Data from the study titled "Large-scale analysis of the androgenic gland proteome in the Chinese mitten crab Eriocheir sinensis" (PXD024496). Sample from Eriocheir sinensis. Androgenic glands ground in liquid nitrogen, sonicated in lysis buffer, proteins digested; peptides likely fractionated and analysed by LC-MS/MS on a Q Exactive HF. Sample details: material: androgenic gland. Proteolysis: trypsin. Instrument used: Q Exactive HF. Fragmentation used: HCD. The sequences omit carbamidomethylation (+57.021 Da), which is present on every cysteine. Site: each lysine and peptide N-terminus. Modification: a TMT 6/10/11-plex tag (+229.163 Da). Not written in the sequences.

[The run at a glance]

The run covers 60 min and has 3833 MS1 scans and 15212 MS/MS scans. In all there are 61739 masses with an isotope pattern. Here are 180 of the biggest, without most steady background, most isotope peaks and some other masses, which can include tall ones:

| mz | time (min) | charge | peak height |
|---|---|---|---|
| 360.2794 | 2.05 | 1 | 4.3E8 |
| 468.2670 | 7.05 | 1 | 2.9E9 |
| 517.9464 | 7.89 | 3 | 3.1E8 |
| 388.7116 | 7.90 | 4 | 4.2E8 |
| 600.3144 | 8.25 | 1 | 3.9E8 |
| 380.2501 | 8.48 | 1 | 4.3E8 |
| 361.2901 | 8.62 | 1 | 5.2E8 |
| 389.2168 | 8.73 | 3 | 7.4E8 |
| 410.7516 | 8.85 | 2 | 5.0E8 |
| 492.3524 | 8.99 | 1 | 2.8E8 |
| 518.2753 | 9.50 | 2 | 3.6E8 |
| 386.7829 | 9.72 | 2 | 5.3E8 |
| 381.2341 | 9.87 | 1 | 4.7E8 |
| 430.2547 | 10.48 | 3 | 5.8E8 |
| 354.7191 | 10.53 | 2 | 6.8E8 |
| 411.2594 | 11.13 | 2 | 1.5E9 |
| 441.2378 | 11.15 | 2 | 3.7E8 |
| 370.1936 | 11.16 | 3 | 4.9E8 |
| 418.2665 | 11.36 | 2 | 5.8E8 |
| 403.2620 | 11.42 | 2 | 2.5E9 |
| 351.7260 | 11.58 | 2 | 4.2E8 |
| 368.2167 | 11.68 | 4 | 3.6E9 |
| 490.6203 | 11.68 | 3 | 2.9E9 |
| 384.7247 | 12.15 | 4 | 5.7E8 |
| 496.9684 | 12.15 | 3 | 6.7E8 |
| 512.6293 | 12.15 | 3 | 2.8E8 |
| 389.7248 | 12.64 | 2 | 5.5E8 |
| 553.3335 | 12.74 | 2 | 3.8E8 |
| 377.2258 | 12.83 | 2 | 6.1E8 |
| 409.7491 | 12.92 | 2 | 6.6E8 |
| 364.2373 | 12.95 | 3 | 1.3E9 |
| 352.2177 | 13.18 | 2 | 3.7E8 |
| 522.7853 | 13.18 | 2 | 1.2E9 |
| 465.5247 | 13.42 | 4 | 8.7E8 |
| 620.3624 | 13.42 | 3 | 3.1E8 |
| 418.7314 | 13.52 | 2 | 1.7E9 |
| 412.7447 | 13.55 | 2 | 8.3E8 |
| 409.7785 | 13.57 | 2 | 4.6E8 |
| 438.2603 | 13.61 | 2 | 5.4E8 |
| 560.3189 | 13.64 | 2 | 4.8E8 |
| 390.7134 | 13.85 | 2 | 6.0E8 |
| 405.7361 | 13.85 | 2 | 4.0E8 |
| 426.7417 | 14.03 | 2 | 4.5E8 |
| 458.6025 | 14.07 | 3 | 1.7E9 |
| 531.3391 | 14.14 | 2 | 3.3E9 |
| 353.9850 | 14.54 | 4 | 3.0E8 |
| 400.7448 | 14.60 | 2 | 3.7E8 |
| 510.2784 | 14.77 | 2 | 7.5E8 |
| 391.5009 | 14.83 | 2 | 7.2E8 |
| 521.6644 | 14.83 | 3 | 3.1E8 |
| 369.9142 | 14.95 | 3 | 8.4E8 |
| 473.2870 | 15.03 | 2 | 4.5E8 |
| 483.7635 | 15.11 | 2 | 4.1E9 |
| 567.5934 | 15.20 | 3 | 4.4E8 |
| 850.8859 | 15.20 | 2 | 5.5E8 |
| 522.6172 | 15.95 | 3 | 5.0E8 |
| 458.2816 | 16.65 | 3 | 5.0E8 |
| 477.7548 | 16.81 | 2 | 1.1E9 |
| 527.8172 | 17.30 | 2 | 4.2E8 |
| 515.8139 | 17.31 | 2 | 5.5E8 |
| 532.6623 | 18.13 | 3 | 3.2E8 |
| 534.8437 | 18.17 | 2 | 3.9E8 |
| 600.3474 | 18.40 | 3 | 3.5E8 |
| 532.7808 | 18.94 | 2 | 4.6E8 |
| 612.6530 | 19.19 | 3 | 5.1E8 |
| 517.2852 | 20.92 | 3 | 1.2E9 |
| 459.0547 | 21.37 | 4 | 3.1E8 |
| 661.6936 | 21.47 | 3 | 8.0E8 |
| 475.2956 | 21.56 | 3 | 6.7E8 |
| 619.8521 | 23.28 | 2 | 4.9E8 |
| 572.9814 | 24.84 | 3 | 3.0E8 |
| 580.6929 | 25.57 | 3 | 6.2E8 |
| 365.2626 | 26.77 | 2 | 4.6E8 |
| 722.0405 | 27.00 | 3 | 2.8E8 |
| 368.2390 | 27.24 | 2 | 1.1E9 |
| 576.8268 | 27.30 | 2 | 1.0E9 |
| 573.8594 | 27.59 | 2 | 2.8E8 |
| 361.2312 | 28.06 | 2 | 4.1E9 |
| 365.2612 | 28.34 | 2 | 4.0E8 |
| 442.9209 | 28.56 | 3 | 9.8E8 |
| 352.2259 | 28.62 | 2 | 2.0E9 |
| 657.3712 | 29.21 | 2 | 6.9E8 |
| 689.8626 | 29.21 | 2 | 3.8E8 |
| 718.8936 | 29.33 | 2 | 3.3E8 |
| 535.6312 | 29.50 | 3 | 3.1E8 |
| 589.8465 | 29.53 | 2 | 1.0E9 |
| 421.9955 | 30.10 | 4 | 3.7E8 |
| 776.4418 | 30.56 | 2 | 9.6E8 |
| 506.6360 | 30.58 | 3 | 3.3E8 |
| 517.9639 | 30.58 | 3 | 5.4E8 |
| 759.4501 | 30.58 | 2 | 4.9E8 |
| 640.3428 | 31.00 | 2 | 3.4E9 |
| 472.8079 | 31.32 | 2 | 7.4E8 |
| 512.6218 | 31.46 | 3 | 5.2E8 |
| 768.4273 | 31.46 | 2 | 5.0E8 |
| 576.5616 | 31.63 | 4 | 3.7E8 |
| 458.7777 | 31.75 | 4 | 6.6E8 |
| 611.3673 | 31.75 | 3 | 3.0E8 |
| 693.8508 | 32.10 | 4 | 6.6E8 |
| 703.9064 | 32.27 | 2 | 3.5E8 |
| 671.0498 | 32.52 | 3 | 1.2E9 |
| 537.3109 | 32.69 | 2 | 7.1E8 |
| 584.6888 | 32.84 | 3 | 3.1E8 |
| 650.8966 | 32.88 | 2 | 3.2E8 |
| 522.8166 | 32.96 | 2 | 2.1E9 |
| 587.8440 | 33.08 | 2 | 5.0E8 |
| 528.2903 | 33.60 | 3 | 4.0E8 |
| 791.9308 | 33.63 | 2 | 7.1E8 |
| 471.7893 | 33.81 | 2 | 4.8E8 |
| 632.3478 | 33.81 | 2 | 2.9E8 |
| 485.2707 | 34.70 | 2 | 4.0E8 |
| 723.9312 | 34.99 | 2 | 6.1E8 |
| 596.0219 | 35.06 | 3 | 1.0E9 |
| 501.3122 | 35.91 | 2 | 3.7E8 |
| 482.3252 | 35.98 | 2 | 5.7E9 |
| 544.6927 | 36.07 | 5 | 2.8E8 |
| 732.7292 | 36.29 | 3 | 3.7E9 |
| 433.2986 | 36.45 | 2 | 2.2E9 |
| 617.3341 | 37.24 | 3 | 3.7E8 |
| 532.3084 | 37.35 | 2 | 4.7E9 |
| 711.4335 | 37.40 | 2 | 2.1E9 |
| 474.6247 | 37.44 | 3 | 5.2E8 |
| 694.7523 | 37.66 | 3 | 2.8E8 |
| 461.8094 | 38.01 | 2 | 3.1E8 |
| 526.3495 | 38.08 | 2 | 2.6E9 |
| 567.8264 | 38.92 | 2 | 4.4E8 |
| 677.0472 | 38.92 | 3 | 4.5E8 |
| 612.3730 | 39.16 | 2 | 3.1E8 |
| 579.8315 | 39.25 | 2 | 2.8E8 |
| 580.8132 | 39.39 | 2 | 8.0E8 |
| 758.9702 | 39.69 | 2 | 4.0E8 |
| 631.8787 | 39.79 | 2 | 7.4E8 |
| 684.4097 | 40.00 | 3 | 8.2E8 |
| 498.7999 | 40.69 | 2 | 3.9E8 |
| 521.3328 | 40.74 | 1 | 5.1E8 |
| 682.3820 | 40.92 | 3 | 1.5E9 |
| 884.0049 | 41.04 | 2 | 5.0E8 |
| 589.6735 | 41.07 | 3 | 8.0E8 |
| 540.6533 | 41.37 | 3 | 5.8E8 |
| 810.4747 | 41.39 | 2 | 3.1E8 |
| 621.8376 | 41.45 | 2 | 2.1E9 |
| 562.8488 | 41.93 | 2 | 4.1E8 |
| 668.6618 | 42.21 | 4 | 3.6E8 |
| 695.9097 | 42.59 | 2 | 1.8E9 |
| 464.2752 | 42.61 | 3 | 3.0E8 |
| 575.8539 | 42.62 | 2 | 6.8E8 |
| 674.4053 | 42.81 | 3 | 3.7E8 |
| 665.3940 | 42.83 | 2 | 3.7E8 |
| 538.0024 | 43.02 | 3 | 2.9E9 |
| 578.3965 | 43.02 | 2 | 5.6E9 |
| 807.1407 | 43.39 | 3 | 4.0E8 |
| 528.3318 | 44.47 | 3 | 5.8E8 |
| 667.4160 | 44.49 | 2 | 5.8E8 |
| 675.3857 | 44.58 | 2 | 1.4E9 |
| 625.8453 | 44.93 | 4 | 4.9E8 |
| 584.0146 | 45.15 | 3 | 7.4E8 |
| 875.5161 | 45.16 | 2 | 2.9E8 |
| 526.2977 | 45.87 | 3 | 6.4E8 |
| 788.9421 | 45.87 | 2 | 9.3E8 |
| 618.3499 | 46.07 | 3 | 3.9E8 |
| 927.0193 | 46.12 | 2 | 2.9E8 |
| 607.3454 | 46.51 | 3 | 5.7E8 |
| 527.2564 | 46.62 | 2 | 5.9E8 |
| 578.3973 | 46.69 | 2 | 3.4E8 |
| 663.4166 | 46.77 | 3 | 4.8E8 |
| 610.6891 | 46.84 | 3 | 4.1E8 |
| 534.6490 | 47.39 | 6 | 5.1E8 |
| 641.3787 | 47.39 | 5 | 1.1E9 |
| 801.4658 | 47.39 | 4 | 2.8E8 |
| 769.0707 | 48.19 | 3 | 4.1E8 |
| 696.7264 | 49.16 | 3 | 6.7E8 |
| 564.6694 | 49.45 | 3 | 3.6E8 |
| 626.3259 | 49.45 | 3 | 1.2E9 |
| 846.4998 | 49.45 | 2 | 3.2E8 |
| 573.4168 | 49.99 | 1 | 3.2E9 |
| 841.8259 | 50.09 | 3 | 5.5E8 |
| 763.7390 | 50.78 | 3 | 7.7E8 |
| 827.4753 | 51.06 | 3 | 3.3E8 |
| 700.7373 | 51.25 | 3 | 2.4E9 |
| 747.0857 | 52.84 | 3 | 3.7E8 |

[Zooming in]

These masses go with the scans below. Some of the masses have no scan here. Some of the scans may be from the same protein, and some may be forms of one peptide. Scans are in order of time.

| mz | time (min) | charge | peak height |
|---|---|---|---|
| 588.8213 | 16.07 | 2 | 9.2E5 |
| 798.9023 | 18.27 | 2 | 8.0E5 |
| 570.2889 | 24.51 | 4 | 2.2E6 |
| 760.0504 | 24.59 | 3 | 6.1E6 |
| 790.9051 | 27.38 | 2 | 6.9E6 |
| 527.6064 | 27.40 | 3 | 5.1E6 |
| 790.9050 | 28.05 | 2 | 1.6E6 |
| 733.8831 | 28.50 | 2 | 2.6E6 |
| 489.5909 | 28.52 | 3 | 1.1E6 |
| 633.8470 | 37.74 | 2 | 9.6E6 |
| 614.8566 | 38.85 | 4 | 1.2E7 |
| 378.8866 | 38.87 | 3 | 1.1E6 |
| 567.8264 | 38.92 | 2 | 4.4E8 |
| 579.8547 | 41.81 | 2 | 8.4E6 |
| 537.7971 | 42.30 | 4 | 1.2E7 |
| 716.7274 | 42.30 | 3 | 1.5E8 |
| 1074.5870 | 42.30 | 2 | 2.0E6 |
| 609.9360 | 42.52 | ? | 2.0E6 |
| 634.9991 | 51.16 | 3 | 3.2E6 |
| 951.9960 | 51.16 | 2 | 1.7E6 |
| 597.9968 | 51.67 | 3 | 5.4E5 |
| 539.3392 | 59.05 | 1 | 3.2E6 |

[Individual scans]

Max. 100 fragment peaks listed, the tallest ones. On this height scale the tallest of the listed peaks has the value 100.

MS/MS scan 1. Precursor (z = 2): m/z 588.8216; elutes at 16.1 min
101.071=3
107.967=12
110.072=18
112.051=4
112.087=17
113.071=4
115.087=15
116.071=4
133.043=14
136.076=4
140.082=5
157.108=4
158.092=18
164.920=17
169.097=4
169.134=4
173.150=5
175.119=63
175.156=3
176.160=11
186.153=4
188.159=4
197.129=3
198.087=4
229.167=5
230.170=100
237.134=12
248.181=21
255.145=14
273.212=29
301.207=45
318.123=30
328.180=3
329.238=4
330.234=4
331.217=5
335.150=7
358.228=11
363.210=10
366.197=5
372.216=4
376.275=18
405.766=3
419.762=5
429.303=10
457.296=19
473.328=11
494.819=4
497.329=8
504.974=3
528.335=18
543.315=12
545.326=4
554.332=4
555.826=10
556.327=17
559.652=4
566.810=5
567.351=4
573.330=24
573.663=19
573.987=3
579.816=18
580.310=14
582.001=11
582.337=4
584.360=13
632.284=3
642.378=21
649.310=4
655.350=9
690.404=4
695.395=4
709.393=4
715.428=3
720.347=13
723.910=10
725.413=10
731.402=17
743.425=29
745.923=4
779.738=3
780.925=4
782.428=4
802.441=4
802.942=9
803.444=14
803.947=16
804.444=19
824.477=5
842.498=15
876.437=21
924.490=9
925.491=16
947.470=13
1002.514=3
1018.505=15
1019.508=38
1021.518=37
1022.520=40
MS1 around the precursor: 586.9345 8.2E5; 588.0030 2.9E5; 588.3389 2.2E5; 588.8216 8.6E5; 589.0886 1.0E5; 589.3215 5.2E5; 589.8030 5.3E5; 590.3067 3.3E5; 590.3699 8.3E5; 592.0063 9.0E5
Peak labels: 175.119 = y1+; 335.150 = y2+; 649.310 = y5+; 720.347 = y6+; 876.437 = y8+; 301.207 = b1+; 358.228 = b2+; 457.296 = b3+; 528.335 = b4+; 642.378 = b5+; 743.425 = b6+; 842.498 = b7+; 157.108 = y1-H2O+; 158.092 = y1-NH3+; 318.123 = y2-NH3+; 632.284 = y5-NH3+; 725.413 = b6-H2O+; 824.477 = b7-H2O+; 273.212 = a1+; 330.234 = a2+; 429.303 = a3+; 715.428 = a6+; 579.816 = precursor-H2O++; 580.310 = precursor-NH3++; 112.087 = immonium R-NH3; 133.043 = immonium C(cam); 230.170 = whole tag
Likeliest peptide: AGVANTVCR
Confidence: 0.99
Protein: protein-glutamine gamma-glutamyltransferase (J9PCH1, Eriocheir sinensis)

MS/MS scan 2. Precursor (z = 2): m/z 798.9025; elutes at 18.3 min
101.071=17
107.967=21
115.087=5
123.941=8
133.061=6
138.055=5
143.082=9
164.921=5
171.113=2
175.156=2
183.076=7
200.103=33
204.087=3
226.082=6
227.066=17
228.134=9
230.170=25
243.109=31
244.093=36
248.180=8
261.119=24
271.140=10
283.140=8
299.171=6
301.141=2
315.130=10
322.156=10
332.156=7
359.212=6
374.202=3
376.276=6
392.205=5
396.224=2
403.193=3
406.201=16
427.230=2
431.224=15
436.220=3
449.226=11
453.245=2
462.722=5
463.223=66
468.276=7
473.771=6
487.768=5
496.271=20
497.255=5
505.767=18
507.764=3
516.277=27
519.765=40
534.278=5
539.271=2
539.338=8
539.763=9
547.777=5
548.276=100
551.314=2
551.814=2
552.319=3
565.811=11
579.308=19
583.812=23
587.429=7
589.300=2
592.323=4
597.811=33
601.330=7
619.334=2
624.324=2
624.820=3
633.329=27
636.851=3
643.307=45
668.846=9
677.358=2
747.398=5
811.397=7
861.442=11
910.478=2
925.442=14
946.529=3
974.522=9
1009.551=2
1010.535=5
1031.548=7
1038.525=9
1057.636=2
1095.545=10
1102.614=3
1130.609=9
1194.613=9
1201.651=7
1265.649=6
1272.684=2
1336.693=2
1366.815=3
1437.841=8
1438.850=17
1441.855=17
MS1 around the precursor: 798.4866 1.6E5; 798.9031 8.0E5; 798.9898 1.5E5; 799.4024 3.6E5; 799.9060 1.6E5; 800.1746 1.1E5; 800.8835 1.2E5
Peak labels: 133.061 = y1+; 261.119 = y2+; 332.156 = y3+; 403.193 = y4+; 359.212 = b1+; 496.271 = b2+; 643.307 = b3+; 811.397 = b5+; 925.442 = b6+; 463.223 = b6++; 1038.525 = b7+; 519.765 = b7++; 1095.545 = b8+; 548.276 = b8++; 1194.613 = b9+; 597.811 = b9++; 1265.649 = b10+; 633.329 = b10++; 1336.693 = b11+; 668.846 = b11++; 243.109 = y2-H2O+; 244.093 = y2-NH3+; 315.130 = y3-NH3+; 579.308 = b3-CH4SO+; 747.398 = b5-CH4SO+; 861.442 = b6-CH4SO+; 974.522 = b7-CH4SO+; 1031.548 = b8-CH4SO+; 539.271 = b8-H2O++; 539.763 = b8-NH3++; 1130.609 = b9-CH4SO+; 589.300 = b9-NH3++; 1201.651 = b10-CH4SO+; 624.324 = b10-H2O++; 624.820 = b10-NH3++; 1272.684 = b11-CH4SO+; 468.276 = a2+; 1010.535 = a7+; 115.087 = internal AA-CO; 143.082 = internal AA; 171.113 = internal IG; 200.103 = internal AQ; 228.134 = internal NI; 271.140 = internal AAQ; 283.140 = internal PAN; 299.171 = internal ANI; 396.224 = internal PANI; 453.245 = internal PANIG; 101.071 = immonium Q; 230.170 = whole tag
Likeliest peptide: EHM(ox)PANIGVAAQN
Confidence: 0.99
Protein: Triosephosphate isomerase (E2IQA7, Eriocheir sinensis)

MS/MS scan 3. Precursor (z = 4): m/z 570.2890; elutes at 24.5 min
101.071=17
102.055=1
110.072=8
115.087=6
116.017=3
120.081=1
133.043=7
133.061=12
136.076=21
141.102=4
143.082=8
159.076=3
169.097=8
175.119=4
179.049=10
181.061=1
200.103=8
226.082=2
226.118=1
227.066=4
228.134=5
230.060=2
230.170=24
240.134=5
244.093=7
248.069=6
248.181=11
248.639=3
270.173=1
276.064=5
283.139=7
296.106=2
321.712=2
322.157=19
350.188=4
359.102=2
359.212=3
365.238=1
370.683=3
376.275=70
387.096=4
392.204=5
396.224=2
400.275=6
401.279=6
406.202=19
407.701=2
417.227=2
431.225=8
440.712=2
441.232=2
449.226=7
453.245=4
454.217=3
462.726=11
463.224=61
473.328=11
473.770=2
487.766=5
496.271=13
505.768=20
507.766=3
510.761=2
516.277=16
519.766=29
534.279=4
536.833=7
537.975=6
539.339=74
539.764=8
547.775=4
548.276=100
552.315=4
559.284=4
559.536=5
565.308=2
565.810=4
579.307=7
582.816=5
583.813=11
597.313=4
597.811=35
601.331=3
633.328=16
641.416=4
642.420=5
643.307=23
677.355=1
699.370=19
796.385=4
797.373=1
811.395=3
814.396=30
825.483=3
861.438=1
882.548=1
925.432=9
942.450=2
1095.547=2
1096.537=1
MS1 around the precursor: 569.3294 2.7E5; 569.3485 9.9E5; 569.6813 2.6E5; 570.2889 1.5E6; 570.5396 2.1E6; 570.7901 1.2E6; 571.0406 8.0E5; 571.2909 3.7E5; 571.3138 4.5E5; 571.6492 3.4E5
Compared with scan 2, the neutral mass is about 681.34 Da heavier. Shared peaks include that scan's b5+, b6+, b6++, b7++, b8+, b8++, b9++ and b10++. Moved by the same mass: scan 2's y1+ to 814.396 (y4+ here), y2+ to 942.450 (y5+ here).
Peak labels: 376.275 = y1+; 539.339 = y2+; 270.173 = y2++; 699.370 = y3+; 350.188 = y3++; 814.396 = y4+; 407.701 = y4++; 942.450 = y5+; 677.355 = y10++; 359.212 = b1+; 496.271 = b2+; 248.639 = b2++; 643.307 = b3+; 322.157 = b3++; 370.683 = b4++; 811.395 = b5+; 406.202 = b5++; 925.432 = b6+; 463.224 = b6++; 519.766 = b7++; 1095.547 = b8+; 548.276 = b8++; 597.811 = b9++; 633.328 = b10++; 796.385 = y4-H2O+; 797.373 = y4-NH3+; 579.307 = b3-CH4SO+; 861.438 = b6-CH4SO+; 454.217 = b6-H2O++; 510.761 = b7-H2O++; 539.764 = b8-NH3++; 115.087 = internal AA-CO; 141.102 = internal PA-CO; 143.082 = internal AA; 169.097 = internal PA; 200.103 = internal AQ; 228.134 = internal NI; 244.093 = internal QN(deam); 248.069 = internal N(deam)C-CO; 276.064 = internal N(deam)C; 283.139 = internal PAN; 396.224 = internal PANI; 453.245 = internal PANIG; 552.315 = internal PANIGV; 101.071 = immonium Q; 102.055 = immonium E; 110.072 = immonium H; 133.043 = immonium C(cam); 136.076 = immonium Y; 230.170 = whole tag
Likeliest peptide: EHM(ox)PANIGVAAQN(deam)CYK
Confidence: 0.99
Protein: Triosephosphate isomerase (E2IQA7, Eriocheir sinensis)

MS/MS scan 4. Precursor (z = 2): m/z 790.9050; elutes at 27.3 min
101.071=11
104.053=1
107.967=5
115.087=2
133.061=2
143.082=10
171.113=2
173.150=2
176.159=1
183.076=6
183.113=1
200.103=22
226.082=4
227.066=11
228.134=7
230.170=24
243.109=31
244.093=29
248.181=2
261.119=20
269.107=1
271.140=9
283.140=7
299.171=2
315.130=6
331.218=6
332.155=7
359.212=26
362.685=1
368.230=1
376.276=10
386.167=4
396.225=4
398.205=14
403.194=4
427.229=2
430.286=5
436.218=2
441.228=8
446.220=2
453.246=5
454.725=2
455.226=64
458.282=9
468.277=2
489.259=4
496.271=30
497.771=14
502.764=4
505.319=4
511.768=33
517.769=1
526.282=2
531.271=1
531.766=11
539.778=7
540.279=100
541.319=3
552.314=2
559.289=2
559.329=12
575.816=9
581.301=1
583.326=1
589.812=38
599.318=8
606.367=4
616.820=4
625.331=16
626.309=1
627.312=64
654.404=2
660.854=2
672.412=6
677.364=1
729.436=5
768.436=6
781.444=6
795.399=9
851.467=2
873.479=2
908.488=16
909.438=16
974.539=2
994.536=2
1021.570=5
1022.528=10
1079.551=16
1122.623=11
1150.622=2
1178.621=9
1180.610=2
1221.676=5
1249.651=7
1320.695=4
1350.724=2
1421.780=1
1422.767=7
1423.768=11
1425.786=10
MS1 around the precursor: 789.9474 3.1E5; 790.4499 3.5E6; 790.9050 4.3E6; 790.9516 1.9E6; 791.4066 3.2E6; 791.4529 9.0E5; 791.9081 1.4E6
Against scan 2, the neutral mass is about 16.00 Da lighter. Shared peaks include scan 2's b1+, b2+, y1+, y2+, y3+ and y4+. Shifted by that mass, divided by the ion's charge: that scan's b3+ to 627.312, b5+ to 795.399, b6+ to 909.438, b6++ to 455.226, b7+ to 1022.528.
Peak labels: 133.061 = y1+; 261.119 = y2+; 332.155 = y3+; 403.194 = y4+; 559.289 = y6+; 359.212 = b1+; 496.271 = b2+; 627.312 = b3+; 795.399 = b5+; 909.438 = b6+; 455.226 = b6++; 1022.528 = b7+; 511.768 = b7++; 1079.551 = b8+; 540.279 = b8++; 1178.621 = b9+; 589.812 = b9++; 1249.651 = b10+; 625.331 = b10++; 1320.695 = b11+; 660.854 = b11++; 243.109 = y2-H2O+; 244.093 = y2-NH3+; 315.130 = y3-NH3+; 386.167 = y4-NH3+; 446.220 = b6-H2O++; 502.764 = b7-H2O++; 531.271 = b8-H2O++; 531.766 = b8-NH3++; 581.301 = b9-NH3++; 616.820 = b10-NH3++; 331.218 = a1+; 468.277 = a2+; 599.318 = a3+; 994.536 = a7+; 1150.622 = a9+; 115.087 = internal AA-CO; 143.082 = internal AA; 171.113 = internal IG; 200.103 = internal AQ; 228.134 = internal NI; 269.107 = internal HM; 271.140 = internal AAQ; 283.140 = internal PAN; 299.171 = internal ANI; 396.225 = internal PANI; 453.246 = internal PANIG; 552.314 = internal PANIGV; 101.071 = immonium Q; 104.053 = immonium M; 230.170 = whole tag
Likeliest peptide: EHMPANIGVAAQN
Confidence: 0.99
Protein: Triosephosphate isomerase (E2IQA7, Eriocheir sinensis)

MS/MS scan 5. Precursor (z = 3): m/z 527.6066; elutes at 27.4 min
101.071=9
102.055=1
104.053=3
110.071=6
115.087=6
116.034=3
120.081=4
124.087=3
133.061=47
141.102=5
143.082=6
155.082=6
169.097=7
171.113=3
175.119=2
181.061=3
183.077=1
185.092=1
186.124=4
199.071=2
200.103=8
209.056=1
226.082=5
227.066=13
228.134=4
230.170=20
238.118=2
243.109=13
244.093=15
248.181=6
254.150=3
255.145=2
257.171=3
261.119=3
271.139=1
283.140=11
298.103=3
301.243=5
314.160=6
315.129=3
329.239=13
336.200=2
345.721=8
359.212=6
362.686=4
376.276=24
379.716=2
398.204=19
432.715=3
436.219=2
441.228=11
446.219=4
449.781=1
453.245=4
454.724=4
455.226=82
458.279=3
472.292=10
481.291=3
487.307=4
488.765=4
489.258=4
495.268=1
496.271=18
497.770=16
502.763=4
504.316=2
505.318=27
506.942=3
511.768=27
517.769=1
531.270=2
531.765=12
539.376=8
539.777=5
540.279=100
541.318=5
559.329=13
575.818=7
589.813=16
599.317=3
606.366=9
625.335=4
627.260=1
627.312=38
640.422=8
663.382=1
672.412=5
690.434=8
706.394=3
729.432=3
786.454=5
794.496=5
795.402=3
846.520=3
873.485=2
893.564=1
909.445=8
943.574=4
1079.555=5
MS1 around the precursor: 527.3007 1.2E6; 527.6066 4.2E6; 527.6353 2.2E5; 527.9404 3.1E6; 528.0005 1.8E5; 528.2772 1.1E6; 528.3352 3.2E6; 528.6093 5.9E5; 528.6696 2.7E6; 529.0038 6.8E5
Same neutral mass as scan 4, in a different charge state and at about the same time. Shared peaks include that scan's b6++, b7++, b8+, b8++, b9++, b10++, y1+ and y2+.
Peak labels: 133.061 = y1+; 261.119 = y2+; 359.212 = b1+; 496.271 = b2+; 627.312 = b3+; 314.160 = b3++; 362.686 = b4++; 795.402 = b5+; 398.204 = b5++; 909.445 = b6+; 455.226 = b6++; 511.768 = b7++; 1079.555 = b8+; 540.279 = b8++; 589.813 = b9++; 625.335 = b10++; 116.034 = y1-NH3+; 243.109 = y2-H2O+; 244.093 = y2-NH3+; 315.129 = y3-NH3+; 446.219 = b6-H2O++; 502.763 = b7-H2O++; 531.270 = b8-H2O++; 531.765 = b8-NH3++; 599.317 = a3+; 115.087 = internal AA-CO; 141.102 = internal PA-CO; 143.082 = internal AA; 169.097 = internal PA; 171.113 = internal IG; 200.103 = internal AQ; 228.134 = internal NI; 271.139 = internal AAQ; 283.140 = internal PAN; 453.245 = internal PANIG; 101.071 = immonium Q; 102.055 = immonium E; 104.053 = immonium M; 110.071 = immonium H; 230.170 = whole tag
Likeliest peptide: EHMPANIGVAAQN
Confidence: 0.99
Protein: Triosephosphate isomerase (E2IQA7, Eriocheir sinensis)

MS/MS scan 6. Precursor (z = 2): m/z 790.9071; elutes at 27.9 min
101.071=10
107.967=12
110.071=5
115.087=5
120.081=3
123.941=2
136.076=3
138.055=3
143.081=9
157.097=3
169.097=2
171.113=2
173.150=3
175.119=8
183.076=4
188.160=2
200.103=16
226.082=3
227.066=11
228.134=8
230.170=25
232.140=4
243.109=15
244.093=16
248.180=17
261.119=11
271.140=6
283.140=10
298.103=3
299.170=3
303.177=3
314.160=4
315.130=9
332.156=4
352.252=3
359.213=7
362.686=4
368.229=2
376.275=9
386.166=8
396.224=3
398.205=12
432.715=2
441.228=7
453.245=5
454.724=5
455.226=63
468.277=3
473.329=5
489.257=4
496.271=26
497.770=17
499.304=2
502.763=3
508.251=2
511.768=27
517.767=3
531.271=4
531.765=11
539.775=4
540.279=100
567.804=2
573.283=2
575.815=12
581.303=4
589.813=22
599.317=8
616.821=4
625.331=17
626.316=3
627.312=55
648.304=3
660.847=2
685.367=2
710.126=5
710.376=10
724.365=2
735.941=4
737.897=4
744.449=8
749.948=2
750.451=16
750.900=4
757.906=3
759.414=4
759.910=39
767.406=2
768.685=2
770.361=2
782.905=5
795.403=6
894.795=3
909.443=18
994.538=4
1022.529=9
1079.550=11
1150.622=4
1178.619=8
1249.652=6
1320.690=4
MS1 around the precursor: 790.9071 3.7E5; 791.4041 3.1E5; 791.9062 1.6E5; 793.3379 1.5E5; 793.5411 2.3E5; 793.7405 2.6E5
The same neutral mass as scan 5, in a different charge state. The peaks in common include that scan's b6+, b6++, b7++, b8+, b8++, b9++, b10++ and y2+.
Peak labels: 261.119 = y2+; 332.156 = y3+; 359.213 = b1+; 496.271 = b2+; 627.312 = b3+; 724.365 = b4+; 795.403 = b5+; 909.443 = b6+; 455.226 = b6++; 1022.529 = b7+; 511.768 = b7++; 1079.550 = b8+; 540.279 = b8++; 1178.619 = b9+; 589.813 = b9++; 1249.652 = b10+; 625.331 = b10++; 1320.690 = b11+; 660.847 = b11++; 243.109 = y2-H2O+; 244.093 = y2-NH3+; 315.130 = y3-NH3+; 386.166 = y4-NH3+; 502.763 = b7-H2O++; 531.271 = b8-H2O++; 531.765 = b8-NH3++; 581.303 = b9-NH3++; 616.821 = b10-NH3++; 468.277 = a2+; 599.317 = a3+; 767.406 = a5+; 994.538 = a7+; 1150.622 = a9+; 115.087 = internal AA-CO; 143.081 = internal AA; 157.097 = internal GV; 169.097 = internal PA; 171.113 = internal IG; 200.103 = internal AQ; 228.134 = internal NI; 271.140 = internal AAQ; 283.140 = internal PAN; 299.170 = internal ANI; 396.224 = internal PANI; 453.245 = internal PANIG; 101.071 = immonium Q; 110.071 = immonium H; 230.170 = whole tag
Likeliest peptide: EHMPANIGVAAQN
Confidence: 0.99
Protein: Triosephosphate isomerase (E2IQA7, Eriocheir sinensis)

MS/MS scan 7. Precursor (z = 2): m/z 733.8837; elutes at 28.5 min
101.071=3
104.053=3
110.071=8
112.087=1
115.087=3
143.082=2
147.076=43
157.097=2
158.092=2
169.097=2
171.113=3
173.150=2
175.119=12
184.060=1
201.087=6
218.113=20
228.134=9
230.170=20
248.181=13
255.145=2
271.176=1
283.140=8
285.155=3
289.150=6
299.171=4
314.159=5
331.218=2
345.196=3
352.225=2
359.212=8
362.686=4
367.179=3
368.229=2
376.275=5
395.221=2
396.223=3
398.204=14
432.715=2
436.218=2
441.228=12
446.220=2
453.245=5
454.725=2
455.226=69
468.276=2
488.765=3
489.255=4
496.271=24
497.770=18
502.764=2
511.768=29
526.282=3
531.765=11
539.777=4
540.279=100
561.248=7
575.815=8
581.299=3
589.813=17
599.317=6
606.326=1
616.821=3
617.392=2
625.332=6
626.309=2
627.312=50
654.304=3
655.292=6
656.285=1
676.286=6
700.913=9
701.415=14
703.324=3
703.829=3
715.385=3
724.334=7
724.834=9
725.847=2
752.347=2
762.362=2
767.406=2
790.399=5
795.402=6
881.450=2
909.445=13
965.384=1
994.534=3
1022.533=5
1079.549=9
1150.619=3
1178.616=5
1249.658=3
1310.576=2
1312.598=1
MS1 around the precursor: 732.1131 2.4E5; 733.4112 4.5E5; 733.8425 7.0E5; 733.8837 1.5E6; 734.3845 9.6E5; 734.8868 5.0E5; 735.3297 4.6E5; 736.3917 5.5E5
Relative to scan 4, this peptide measures about 114.04 Da lighter. Recurring here: scan 4's b7+, b7++, b8+, b8++, b9+, b9++, b10+ and b10++. Moved by the same mass: that scan's y2+ to 147.076 (y1+ here), y3+ to 218.113 (y2+ here), y4+ to 289.150 (y3+ here).
Peak labels: 147.076 = y1+; 218.113 = y2+; 289.150 = y3+; 359.212 = b1+; 496.271 = b2+; 627.312 = b3+; 795.402 = b5+; 909.445 = b6+; 455.226 = b6++; 1022.533 = b7+; 511.768 = b7++; 1079.549 = b8+; 540.279 = b8++; 1178.616 = b9+; 589.813 = b9++; 1249.658 = b10+; 625.332 = b10++; 201.087 = y2-NH3+; 446.220 = b6-H2O++; 502.764 = b7-H2O++; 531.765 = b8-NH3++; 581.299 = b9-NH3++; 616.821 = b10-NH3++; 331.218 = a1+; 468.276 = a2+; 599.317 = a3+; 767.406 = a5+; 881.450 = a6+; 994.534 = a7+; 1150.619 = a9+; 115.087 = internal AA-CO; 143.082 = internal AA; 157.097 = internal GV; 169.097 = internal PA; 171.113 = internal IG; 228.134 = internal NI; 283.140 = internal PAN; 285.155 = internal NIG; 299.171 = internal ANI; 396.223 = internal PANI; 453.245 = internal PANIG; 101.071 = immonium Q; 104.053 = immonium M; 110.071 = immonium H; 230.170 = whole tag
Likeliest peptide: EHMPANIGVAAQ
Confidence: 0.99
Protein: Triosephosphate isomerase (E2IQA7, Eriocheir sinensis)

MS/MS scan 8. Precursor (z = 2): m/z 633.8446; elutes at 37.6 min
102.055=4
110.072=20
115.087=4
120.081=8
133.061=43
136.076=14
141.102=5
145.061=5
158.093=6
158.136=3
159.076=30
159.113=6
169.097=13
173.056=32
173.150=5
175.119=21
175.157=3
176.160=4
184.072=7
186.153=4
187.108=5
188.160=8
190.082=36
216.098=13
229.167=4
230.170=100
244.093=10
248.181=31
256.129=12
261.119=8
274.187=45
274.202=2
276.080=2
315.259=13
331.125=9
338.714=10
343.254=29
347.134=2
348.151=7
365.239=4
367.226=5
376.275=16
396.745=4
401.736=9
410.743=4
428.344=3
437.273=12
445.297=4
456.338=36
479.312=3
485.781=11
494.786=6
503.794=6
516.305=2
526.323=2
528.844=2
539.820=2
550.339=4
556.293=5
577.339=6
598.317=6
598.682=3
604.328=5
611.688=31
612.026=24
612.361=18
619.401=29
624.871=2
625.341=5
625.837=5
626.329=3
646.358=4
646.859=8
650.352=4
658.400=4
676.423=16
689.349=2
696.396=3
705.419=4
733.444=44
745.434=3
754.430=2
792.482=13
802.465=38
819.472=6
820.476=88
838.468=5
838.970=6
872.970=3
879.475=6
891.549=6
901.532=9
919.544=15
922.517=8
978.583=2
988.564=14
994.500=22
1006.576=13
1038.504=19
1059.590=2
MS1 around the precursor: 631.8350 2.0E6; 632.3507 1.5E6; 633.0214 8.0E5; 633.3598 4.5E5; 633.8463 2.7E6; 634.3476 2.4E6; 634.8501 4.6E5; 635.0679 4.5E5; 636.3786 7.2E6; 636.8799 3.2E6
Peak labels: 133.061 = y1+; 190.082 = y2+; 261.119 = y3+; 348.151 = y4+; 343.254 = b1+; 456.338 = b2+; 619.401 = b3+; 676.423 = b4+; 733.444 = b5+; 820.476 = b6+; 919.544 = b7+; 1006.576 = b8+; 173.056 = y2-NH3+; 244.093 = y3-NH3+; 331.125 = y4-NH3+; 802.465 = b6-H2O+; 901.532 = b7-H2O+; 988.564 = b8-H2O+; 315.259 = a1+; 428.344 = a2+; 792.482 = a6+; 891.549 = a7+; 978.583 = a8+; 625.341 = precursor-NH3++; 145.061 = internal GS; 159.076 = internal SA; 159.113 = internal SV-CO; 169.097 = internal SV-H2O; 187.108 = internal SV; 216.098 = internal SAG; 136.076 = immonium Y; 230.170 = whole tag; 625.837 = precursor-NH3++ isotope
Likeliest peptide: IIYGGSVSAGN
Confidence: 0.99
Protein: Triosephosphate isomerase (E2IQA7, Eriocheir sinensis)

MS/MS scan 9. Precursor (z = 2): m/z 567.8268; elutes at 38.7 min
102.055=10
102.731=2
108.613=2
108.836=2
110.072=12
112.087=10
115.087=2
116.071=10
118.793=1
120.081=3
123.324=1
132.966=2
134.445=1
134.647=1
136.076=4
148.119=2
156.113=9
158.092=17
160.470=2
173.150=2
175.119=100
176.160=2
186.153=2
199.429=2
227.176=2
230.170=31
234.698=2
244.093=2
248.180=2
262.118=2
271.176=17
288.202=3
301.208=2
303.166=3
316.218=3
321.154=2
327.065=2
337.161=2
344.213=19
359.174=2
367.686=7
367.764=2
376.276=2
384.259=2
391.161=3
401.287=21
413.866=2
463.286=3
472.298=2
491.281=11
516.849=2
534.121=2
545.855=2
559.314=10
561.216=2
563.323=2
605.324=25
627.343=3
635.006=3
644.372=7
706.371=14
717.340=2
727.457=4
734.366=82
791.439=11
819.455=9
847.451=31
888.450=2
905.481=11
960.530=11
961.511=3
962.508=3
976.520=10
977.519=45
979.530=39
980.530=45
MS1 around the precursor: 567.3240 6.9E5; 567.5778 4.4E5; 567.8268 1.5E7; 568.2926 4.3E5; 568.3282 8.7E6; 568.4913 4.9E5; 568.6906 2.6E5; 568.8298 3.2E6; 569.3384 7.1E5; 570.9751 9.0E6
Peak labels: 175.119 = y1+; 288.202 = y2+; 401.287 = y3+; 644.372 = y5+; 791.439 = y6+; 344.213 = b1+; 491.281 = b2+; 605.324 = b3+; 734.366 = b4+; 847.451 = b5+; 960.530 = b6+; 158.092 = y1-NH3+; 271.176 = y2-NH3+; 384.259 = y3-NH3+; 627.343 = y5-NH3+; 717.340 = b4-NH3+; 316.218 = a1+; 463.286 = a2+; 706.371 = a4+; 819.455 = a5+; 559.314 = precursor-NH3++; 227.176 = internal IL; 244.093 = internal NE; 262.118 = internal FN; 391.161 = internal FNE; 102.055 = immonium E; 112.087 = immonium R-NH3; 120.081 = immonium F; 230.170 = whole tag
Likeliest peptide: NFNEILR
Confidence: 0.98
Protein: 1-Cys peroxiredoxin (PRX6, C5H3W2, Eriocheir sinensis)

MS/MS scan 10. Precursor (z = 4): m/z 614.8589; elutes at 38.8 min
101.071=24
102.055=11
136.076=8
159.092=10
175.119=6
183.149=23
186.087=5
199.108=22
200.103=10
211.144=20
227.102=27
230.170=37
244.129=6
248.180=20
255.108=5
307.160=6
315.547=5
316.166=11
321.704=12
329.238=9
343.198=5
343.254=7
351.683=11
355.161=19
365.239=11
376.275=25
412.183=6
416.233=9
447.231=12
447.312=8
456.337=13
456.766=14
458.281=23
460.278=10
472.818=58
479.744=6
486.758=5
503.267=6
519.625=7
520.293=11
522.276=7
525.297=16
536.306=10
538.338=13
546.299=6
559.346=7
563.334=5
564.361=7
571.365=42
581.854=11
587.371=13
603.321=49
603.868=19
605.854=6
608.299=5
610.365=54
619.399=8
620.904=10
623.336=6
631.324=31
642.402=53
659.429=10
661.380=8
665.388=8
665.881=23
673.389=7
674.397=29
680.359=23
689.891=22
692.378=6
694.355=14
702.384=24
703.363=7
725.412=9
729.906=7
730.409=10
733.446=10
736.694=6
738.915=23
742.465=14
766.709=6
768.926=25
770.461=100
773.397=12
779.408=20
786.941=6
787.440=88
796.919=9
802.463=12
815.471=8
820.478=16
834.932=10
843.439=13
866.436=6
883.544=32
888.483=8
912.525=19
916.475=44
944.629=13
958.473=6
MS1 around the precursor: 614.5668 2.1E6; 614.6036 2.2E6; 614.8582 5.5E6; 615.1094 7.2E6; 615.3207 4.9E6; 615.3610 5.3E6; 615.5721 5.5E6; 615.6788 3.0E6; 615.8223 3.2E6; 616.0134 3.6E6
Peak labels: 376.275 = y1+; 447.312 = y2+; 603.868 = y6++; 661.380 = y7++; 689.891 = y8++; 725.412 = y9++; 768.926 = y10++; 343.254 = b1+; 456.337 = b2+; 619.399 = b3+; 733.446 = b5+; 820.478 = b6+; 802.463 = b6-H2O+; 102.055 = immonium E; 136.076 = immonium Y; 230.170 = whole tag
Likeliest peptide: IIYGGSVSAGN(deam)CKELAK at M+1
Confidence: 0.80
Other possibilities: other (confidence 0.20)
Protein: Triosephosphate isomerase (E2IQA7, Eriocheir sinensis), if the peptide is right

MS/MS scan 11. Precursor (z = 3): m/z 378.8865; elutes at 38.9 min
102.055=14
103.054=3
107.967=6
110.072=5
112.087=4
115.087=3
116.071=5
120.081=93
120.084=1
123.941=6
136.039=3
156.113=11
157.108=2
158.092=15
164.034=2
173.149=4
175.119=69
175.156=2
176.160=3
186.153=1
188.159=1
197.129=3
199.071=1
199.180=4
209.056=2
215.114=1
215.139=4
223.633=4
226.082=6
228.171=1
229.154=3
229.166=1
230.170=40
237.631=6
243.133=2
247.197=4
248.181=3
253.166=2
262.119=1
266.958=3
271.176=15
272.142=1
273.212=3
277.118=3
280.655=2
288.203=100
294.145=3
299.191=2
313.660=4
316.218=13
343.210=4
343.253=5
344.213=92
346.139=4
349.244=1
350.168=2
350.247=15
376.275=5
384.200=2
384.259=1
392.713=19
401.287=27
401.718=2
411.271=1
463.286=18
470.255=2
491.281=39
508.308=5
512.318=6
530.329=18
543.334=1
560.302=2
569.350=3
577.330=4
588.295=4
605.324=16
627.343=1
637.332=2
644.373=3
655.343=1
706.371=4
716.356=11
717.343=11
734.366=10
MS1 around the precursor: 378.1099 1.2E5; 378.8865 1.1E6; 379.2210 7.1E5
The same neutral mass as scan 9, in a different charge state and at about the same time. The peaks in common include scan 9's b1+, b2+, b3+, b4+, y1+, y2+, y3+ and y5+.
Peak labels: 175.119 = y1+; 288.203 = y2+; 401.287 = y3+; 530.329 = y4+; 644.373 = y5+; 344.213 = b1+; 491.281 = b2+; 605.324 = b3+; 734.366 = b4+; 157.108 = y1-H2O+; 158.092 = y1-NH3+; 271.176 = y2-NH3+; 384.259 = y3-NH3+; 512.318 = y4-H2O+; 627.343 = y5-NH3+; 588.295 = b3-NH3+; 716.356 = b4-H2O+; 717.343 = b4-NH3+; 316.218 = a1+; 463.286 = a2+; 577.330 = a3+; 706.371 = a4+; 215.139 = internal EI-CO; 243.133 = internal EI; 262.119 = internal FN; 102.055 = immonium E; 112.087 = immonium R-NH3; 120.081 = immonium F; 230.170 = whole tag
Likeliest peptide: NFNEILR
Confidence: 0.99
Protein: 1-Cys peroxiredoxin (PRX6, C5H3W2, Eriocheir sinensis)

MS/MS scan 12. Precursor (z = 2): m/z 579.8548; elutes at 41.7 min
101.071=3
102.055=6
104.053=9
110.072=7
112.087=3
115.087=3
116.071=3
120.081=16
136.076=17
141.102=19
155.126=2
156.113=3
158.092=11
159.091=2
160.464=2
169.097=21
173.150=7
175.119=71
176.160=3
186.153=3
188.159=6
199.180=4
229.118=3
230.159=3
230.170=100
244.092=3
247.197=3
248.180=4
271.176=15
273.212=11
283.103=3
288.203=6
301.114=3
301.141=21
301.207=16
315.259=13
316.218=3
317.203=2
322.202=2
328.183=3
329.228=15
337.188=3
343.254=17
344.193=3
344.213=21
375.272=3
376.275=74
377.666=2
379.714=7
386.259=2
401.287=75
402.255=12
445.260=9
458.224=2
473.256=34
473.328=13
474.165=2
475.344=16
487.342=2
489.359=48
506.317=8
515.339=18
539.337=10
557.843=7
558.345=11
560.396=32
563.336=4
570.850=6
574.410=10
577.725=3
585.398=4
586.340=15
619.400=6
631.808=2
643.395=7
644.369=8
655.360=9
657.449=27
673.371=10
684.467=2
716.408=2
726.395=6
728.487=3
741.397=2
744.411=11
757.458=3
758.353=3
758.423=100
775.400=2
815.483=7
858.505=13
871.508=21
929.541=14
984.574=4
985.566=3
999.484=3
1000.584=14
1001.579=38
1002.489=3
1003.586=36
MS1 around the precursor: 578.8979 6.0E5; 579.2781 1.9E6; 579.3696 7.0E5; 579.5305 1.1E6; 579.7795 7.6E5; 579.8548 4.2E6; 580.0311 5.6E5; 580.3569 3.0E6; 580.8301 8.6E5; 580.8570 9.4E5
Peak labels: 175.119 = y1+; 288.203 = y2+; 401.287 = y3+; 644.369 = y5+; 757.458 = y6+; 858.505 = y7+; 301.207 = b1+; 402.255 = b2+; 515.339 = b3+; 643.395 = b4+; 758.423 = b5+; 871.508 = b6+; 158.092 = y1-NH3+; 271.176 = y2-NH3+; 741.397 = b5-NH3+; 273.212 = a1+; 487.342 = a3+; 570.850 = precursor-H2O++; 458.224 = internal TLQD; 101.071 = immonium Q; 112.087 = immonium R-NH3; 230.170 = whole tag
Likeliest peptide: ATLQDIIR
Confidence: 0.99
Protein: Glycogen phosphorylase, muscle form (PYGM, P00489, Oryctolagus cuniculus), a common contaminant

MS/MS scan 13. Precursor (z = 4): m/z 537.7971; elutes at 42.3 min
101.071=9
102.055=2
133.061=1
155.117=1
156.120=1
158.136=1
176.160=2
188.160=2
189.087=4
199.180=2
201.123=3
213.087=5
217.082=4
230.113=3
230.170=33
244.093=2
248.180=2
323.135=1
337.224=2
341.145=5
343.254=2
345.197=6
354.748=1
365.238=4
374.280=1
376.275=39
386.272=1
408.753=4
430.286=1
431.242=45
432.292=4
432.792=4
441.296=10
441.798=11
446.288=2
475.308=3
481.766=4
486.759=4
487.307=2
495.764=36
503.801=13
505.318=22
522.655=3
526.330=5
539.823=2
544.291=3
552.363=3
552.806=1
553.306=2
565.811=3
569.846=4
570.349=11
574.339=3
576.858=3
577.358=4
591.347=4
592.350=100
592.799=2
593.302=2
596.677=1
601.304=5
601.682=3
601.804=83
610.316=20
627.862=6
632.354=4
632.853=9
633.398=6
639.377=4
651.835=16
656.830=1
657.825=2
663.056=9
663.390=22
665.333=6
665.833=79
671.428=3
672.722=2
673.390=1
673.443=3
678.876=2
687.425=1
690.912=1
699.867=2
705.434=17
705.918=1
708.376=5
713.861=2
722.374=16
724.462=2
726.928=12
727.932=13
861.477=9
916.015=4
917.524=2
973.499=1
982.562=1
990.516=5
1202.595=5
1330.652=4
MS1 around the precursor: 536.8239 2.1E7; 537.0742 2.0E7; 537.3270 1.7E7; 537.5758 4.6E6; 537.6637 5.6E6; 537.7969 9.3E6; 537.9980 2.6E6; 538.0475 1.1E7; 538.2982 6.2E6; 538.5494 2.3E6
Peak labels: 376.275 = y1+; 505.318 = y2+; 592.350 = y3+; 705.434 = y4+; 386.272 = b1+; 861.477 = b5+; 431.242 = b5++; 990.516 = b6+; 495.764 = b6++; 544.291 = b7++; 1202.595 = b8+; 601.804 = b8++; 1330.652 = b9+; 665.833 = b9++; 722.374 = b10++; 487.307 = y2-H2O+; 574.339 = y3-H2O+; 687.425 = y4-H2O+; 973.499 = b6-NH3+; 486.759 = b6-H2O++; 592.799 = b8-H2O++; 656.830 = b9-H2O++; 713.861 = b10-NH3++; 189.087 = internal SE-CO; 201.123 = internal IS; 213.087 = internal PD; 217.082 = internal SE; 244.093 = internal DQ; 341.145 = internal PDQ; 101.071 = immonium Q; 102.055 = immonium E; 230.170 = whole tag; 593.302 = b8-H2O++ isotope
Likeliest peptide: RNVFDEPDQLISEK
Confidence: 0.98
Protein: Triosephosphate isomerase (E2IQA7, Eriocheir sinensis)

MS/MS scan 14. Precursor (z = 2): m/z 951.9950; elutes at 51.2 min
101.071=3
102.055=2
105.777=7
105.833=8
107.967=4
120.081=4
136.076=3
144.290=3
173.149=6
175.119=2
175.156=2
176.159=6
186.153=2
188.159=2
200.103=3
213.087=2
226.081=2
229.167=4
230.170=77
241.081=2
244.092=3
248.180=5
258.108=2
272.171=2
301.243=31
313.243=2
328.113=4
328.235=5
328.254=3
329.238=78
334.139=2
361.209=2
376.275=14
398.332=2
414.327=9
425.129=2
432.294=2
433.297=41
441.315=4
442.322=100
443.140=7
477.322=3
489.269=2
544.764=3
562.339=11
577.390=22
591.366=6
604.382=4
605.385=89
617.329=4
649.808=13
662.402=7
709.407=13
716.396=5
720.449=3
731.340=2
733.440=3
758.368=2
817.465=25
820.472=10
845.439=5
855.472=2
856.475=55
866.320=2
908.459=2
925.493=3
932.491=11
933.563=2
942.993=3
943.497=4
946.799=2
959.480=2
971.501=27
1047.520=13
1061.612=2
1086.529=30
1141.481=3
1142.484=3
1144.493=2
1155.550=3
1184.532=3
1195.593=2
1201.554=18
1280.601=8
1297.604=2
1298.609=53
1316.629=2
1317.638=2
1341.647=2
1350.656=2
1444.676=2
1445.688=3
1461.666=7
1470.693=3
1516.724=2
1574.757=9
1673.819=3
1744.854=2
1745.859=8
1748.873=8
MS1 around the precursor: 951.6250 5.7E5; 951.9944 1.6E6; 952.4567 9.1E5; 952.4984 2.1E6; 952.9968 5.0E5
Peak labels: 376.275 = y1+; 433.297 = y2+; 562.339 = y3+; 709.407 = y4+; 856.475 = y5+; 971.501 = y6+; 1086.529 = y7+; 1201.554 = y8+; 1298.609 = y9+; 649.808 = y9++; 1461.666 = y10+; 731.340 = y10++; 1574.757 = y11+; 329.238 = b1+; 442.322 = b2+; 605.385 = b3+; 817.465 = b5+; 932.491 = b6+; 1047.520 = b7+; 1341.647 = b9+; 1470.693 = b10+; 1184.532 = y8-NH3+; 1280.601 = y9-H2O+; 301.243 = a1+; 414.327 = a2+; 577.390 = a3+; 942.993 = precursor-H2O++; 213.087 = internal PN(deam); 328.113 = internal PN(deam)D; 334.139 = internal FEG; 443.140 = internal PN(deam)DN(deam); 102.055 = immonium E; 120.081 = immonium F; 136.076 = immonium Y; 230.170 = whole tag; 943.497 = precursor-H2O++ isotope
Likeliest peptide: VLYPN(deam)DN(deam)FFEGK
Confidence: 0.99
Protein: Glycogen phosphorylase, muscle form (PYGM, P00489, Oryctolagus cuniculus), a common contaminant

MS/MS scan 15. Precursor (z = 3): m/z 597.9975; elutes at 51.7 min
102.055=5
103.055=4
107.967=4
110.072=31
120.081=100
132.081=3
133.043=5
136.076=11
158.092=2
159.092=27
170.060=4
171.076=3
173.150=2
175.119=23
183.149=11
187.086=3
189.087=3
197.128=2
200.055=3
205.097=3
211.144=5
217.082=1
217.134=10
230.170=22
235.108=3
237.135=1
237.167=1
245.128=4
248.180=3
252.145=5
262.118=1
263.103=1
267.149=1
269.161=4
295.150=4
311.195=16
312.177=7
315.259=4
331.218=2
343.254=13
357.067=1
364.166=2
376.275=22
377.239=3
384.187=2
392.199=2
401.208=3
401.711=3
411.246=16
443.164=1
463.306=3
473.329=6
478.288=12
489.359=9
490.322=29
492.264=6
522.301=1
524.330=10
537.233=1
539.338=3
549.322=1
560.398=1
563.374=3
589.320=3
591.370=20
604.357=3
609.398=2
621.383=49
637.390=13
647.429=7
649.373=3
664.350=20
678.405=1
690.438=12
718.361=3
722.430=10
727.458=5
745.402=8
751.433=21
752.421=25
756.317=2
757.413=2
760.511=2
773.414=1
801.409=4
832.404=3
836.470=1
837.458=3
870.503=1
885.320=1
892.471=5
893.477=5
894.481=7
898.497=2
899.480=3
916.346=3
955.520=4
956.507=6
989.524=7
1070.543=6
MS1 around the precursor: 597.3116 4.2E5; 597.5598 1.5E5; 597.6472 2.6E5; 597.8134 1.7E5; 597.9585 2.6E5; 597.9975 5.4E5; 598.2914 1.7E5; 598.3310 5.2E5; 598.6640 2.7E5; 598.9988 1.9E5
Peak labels: 175.119 = y1+; 312.177 = y2+; 411.246 = y3+; 524.330 = y4+; 621.383 = y5+; 311.195 = y5++; 722.430 = y6+; 837.458 = y7+; 894.481 = y8+; 343.254 = b1+; 490.322 = b2+; 637.390 = b3+; 751.433 = b4+; 898.497 = b5+; 955.520 = b6+; 1070.543 = b7+; 158.092 = y1-NH3+; 295.150 = y2-NH3+; 604.357 = y5-NH3+; 315.259 = a1+; 609.398 = a3+; 870.503 = a5+; 183.149 = internal PI-CO; 189.087 = internal N(deam)T-CO; 205.097 = internal FG; 211.144 = internal PI; 217.082 = internal N(deam)T; 237.135 = internal VH; 262.118 = internal FN; 110.072 = immonium H; 120.081 = immonium F; 230.170 = whole tag
Likeliest peptide: LFFNFGN(deam)TPIVHR
Confidence: 0.95
Protein: protein-glutamine gamma-glutamyltransferase (J9PCH1, Eriocheir sinensis)

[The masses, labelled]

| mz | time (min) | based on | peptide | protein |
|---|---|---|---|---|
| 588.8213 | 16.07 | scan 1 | AGVANTVCR | protein-glutamine gamma-glutamyltransferase (J9PCH1) |
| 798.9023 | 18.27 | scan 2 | EHM(ox)PANIGVAAQN | Triosephosphate isomerase (E2IQA7) |
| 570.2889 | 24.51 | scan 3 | EHM(ox)PANIGVAAQN(deam)CYK | Triosephosphate isomerase (E2IQA7) |
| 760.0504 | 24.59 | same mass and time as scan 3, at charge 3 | EHM(ox)PANIGVAAQN(deam)CYK | Triosephosphate isomerase (E2IQA7) |
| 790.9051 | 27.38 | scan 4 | EHMPANIGVAAQN | Triosephosphate isomerase (E2IQA7) |
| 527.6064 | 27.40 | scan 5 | EHMPANIGVAAQN | Triosephosphate isomerase (E2IQA7) |
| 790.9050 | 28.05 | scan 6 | EHMPANIGVAAQN | Triosephosphate isomerase (E2IQA7) |
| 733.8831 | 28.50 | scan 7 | EHMPANIGVAAQ | Triosephosphate isomerase (E2IQA7) |
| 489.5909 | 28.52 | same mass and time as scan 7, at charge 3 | EHMPANIGVAAQ | Triosephosphate isomerase (E2IQA7) |
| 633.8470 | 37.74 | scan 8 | IIYGGSVSAGN | Triosephosphate isomerase (E2IQA7) |
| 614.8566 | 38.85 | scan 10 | IIYGGSVSAGN(deam)CKELAK at M+1 (uncertain) | Triosephosphate isomerase (E2IQA7), if the peptide is right |
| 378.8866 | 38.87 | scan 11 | NFNEILR | PRX6 |
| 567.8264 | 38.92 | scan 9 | NFNEILR | PRX6 |
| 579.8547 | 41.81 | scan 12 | ATLQDIIR | PYGM of Oryctolagus cuniculus, a contaminant |
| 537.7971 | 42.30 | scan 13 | RNVFDEPDQLISEK | Triosephosphate isomerase (E2IQA7) |
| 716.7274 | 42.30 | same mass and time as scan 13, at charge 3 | RNVFDEPDQLISEK | Triosephosphate isomerase (E2IQA7) |
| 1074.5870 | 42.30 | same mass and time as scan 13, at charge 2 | RNVFDEPDQLISEK | Triosephosphate isomerase (E2IQA7) |
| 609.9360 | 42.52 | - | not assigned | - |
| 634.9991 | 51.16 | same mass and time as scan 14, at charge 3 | VLYPN(deam)DN(deam)FFEGK | PYGM of Oryctolagus cuniculus, a contaminant |
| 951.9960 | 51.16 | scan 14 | VLYPN(deam)DN(deam)FFEGK | PYGM of Oryctolagus cuniculus, a contaminant |
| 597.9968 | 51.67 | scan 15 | LFFNFGN(deam)TPIVHR | protein-glutamine gamma-glutamyltransferase (J9PCH1) |
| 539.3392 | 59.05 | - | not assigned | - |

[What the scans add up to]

- Scans 1 and 15: 2 peptides of protein-glutamine gamma-glutamyltransferase (J9PCH1, Eriocheir sinensis). These scans cover residues 109-121 and 333-341 of its 763 residues.
- Scans 2, 3, 4, 5, 6, 7, 8 and 13: 5 peptides of Triosephosphate isomerase (E2IQA7, Eriocheir sinensis). These scans cover residues 53-68, 99-112 and 206-216 of its 248 residues. Scan 10 may belong here too.
- Scans 12 and 14: 2 peptides of Glycogen phosphorylase, muscle form (PYGM, P00489, Oryctolagus cuniculus), a common contaminant. These scans cover residues 279-290 and 303-310 of its 843 residues.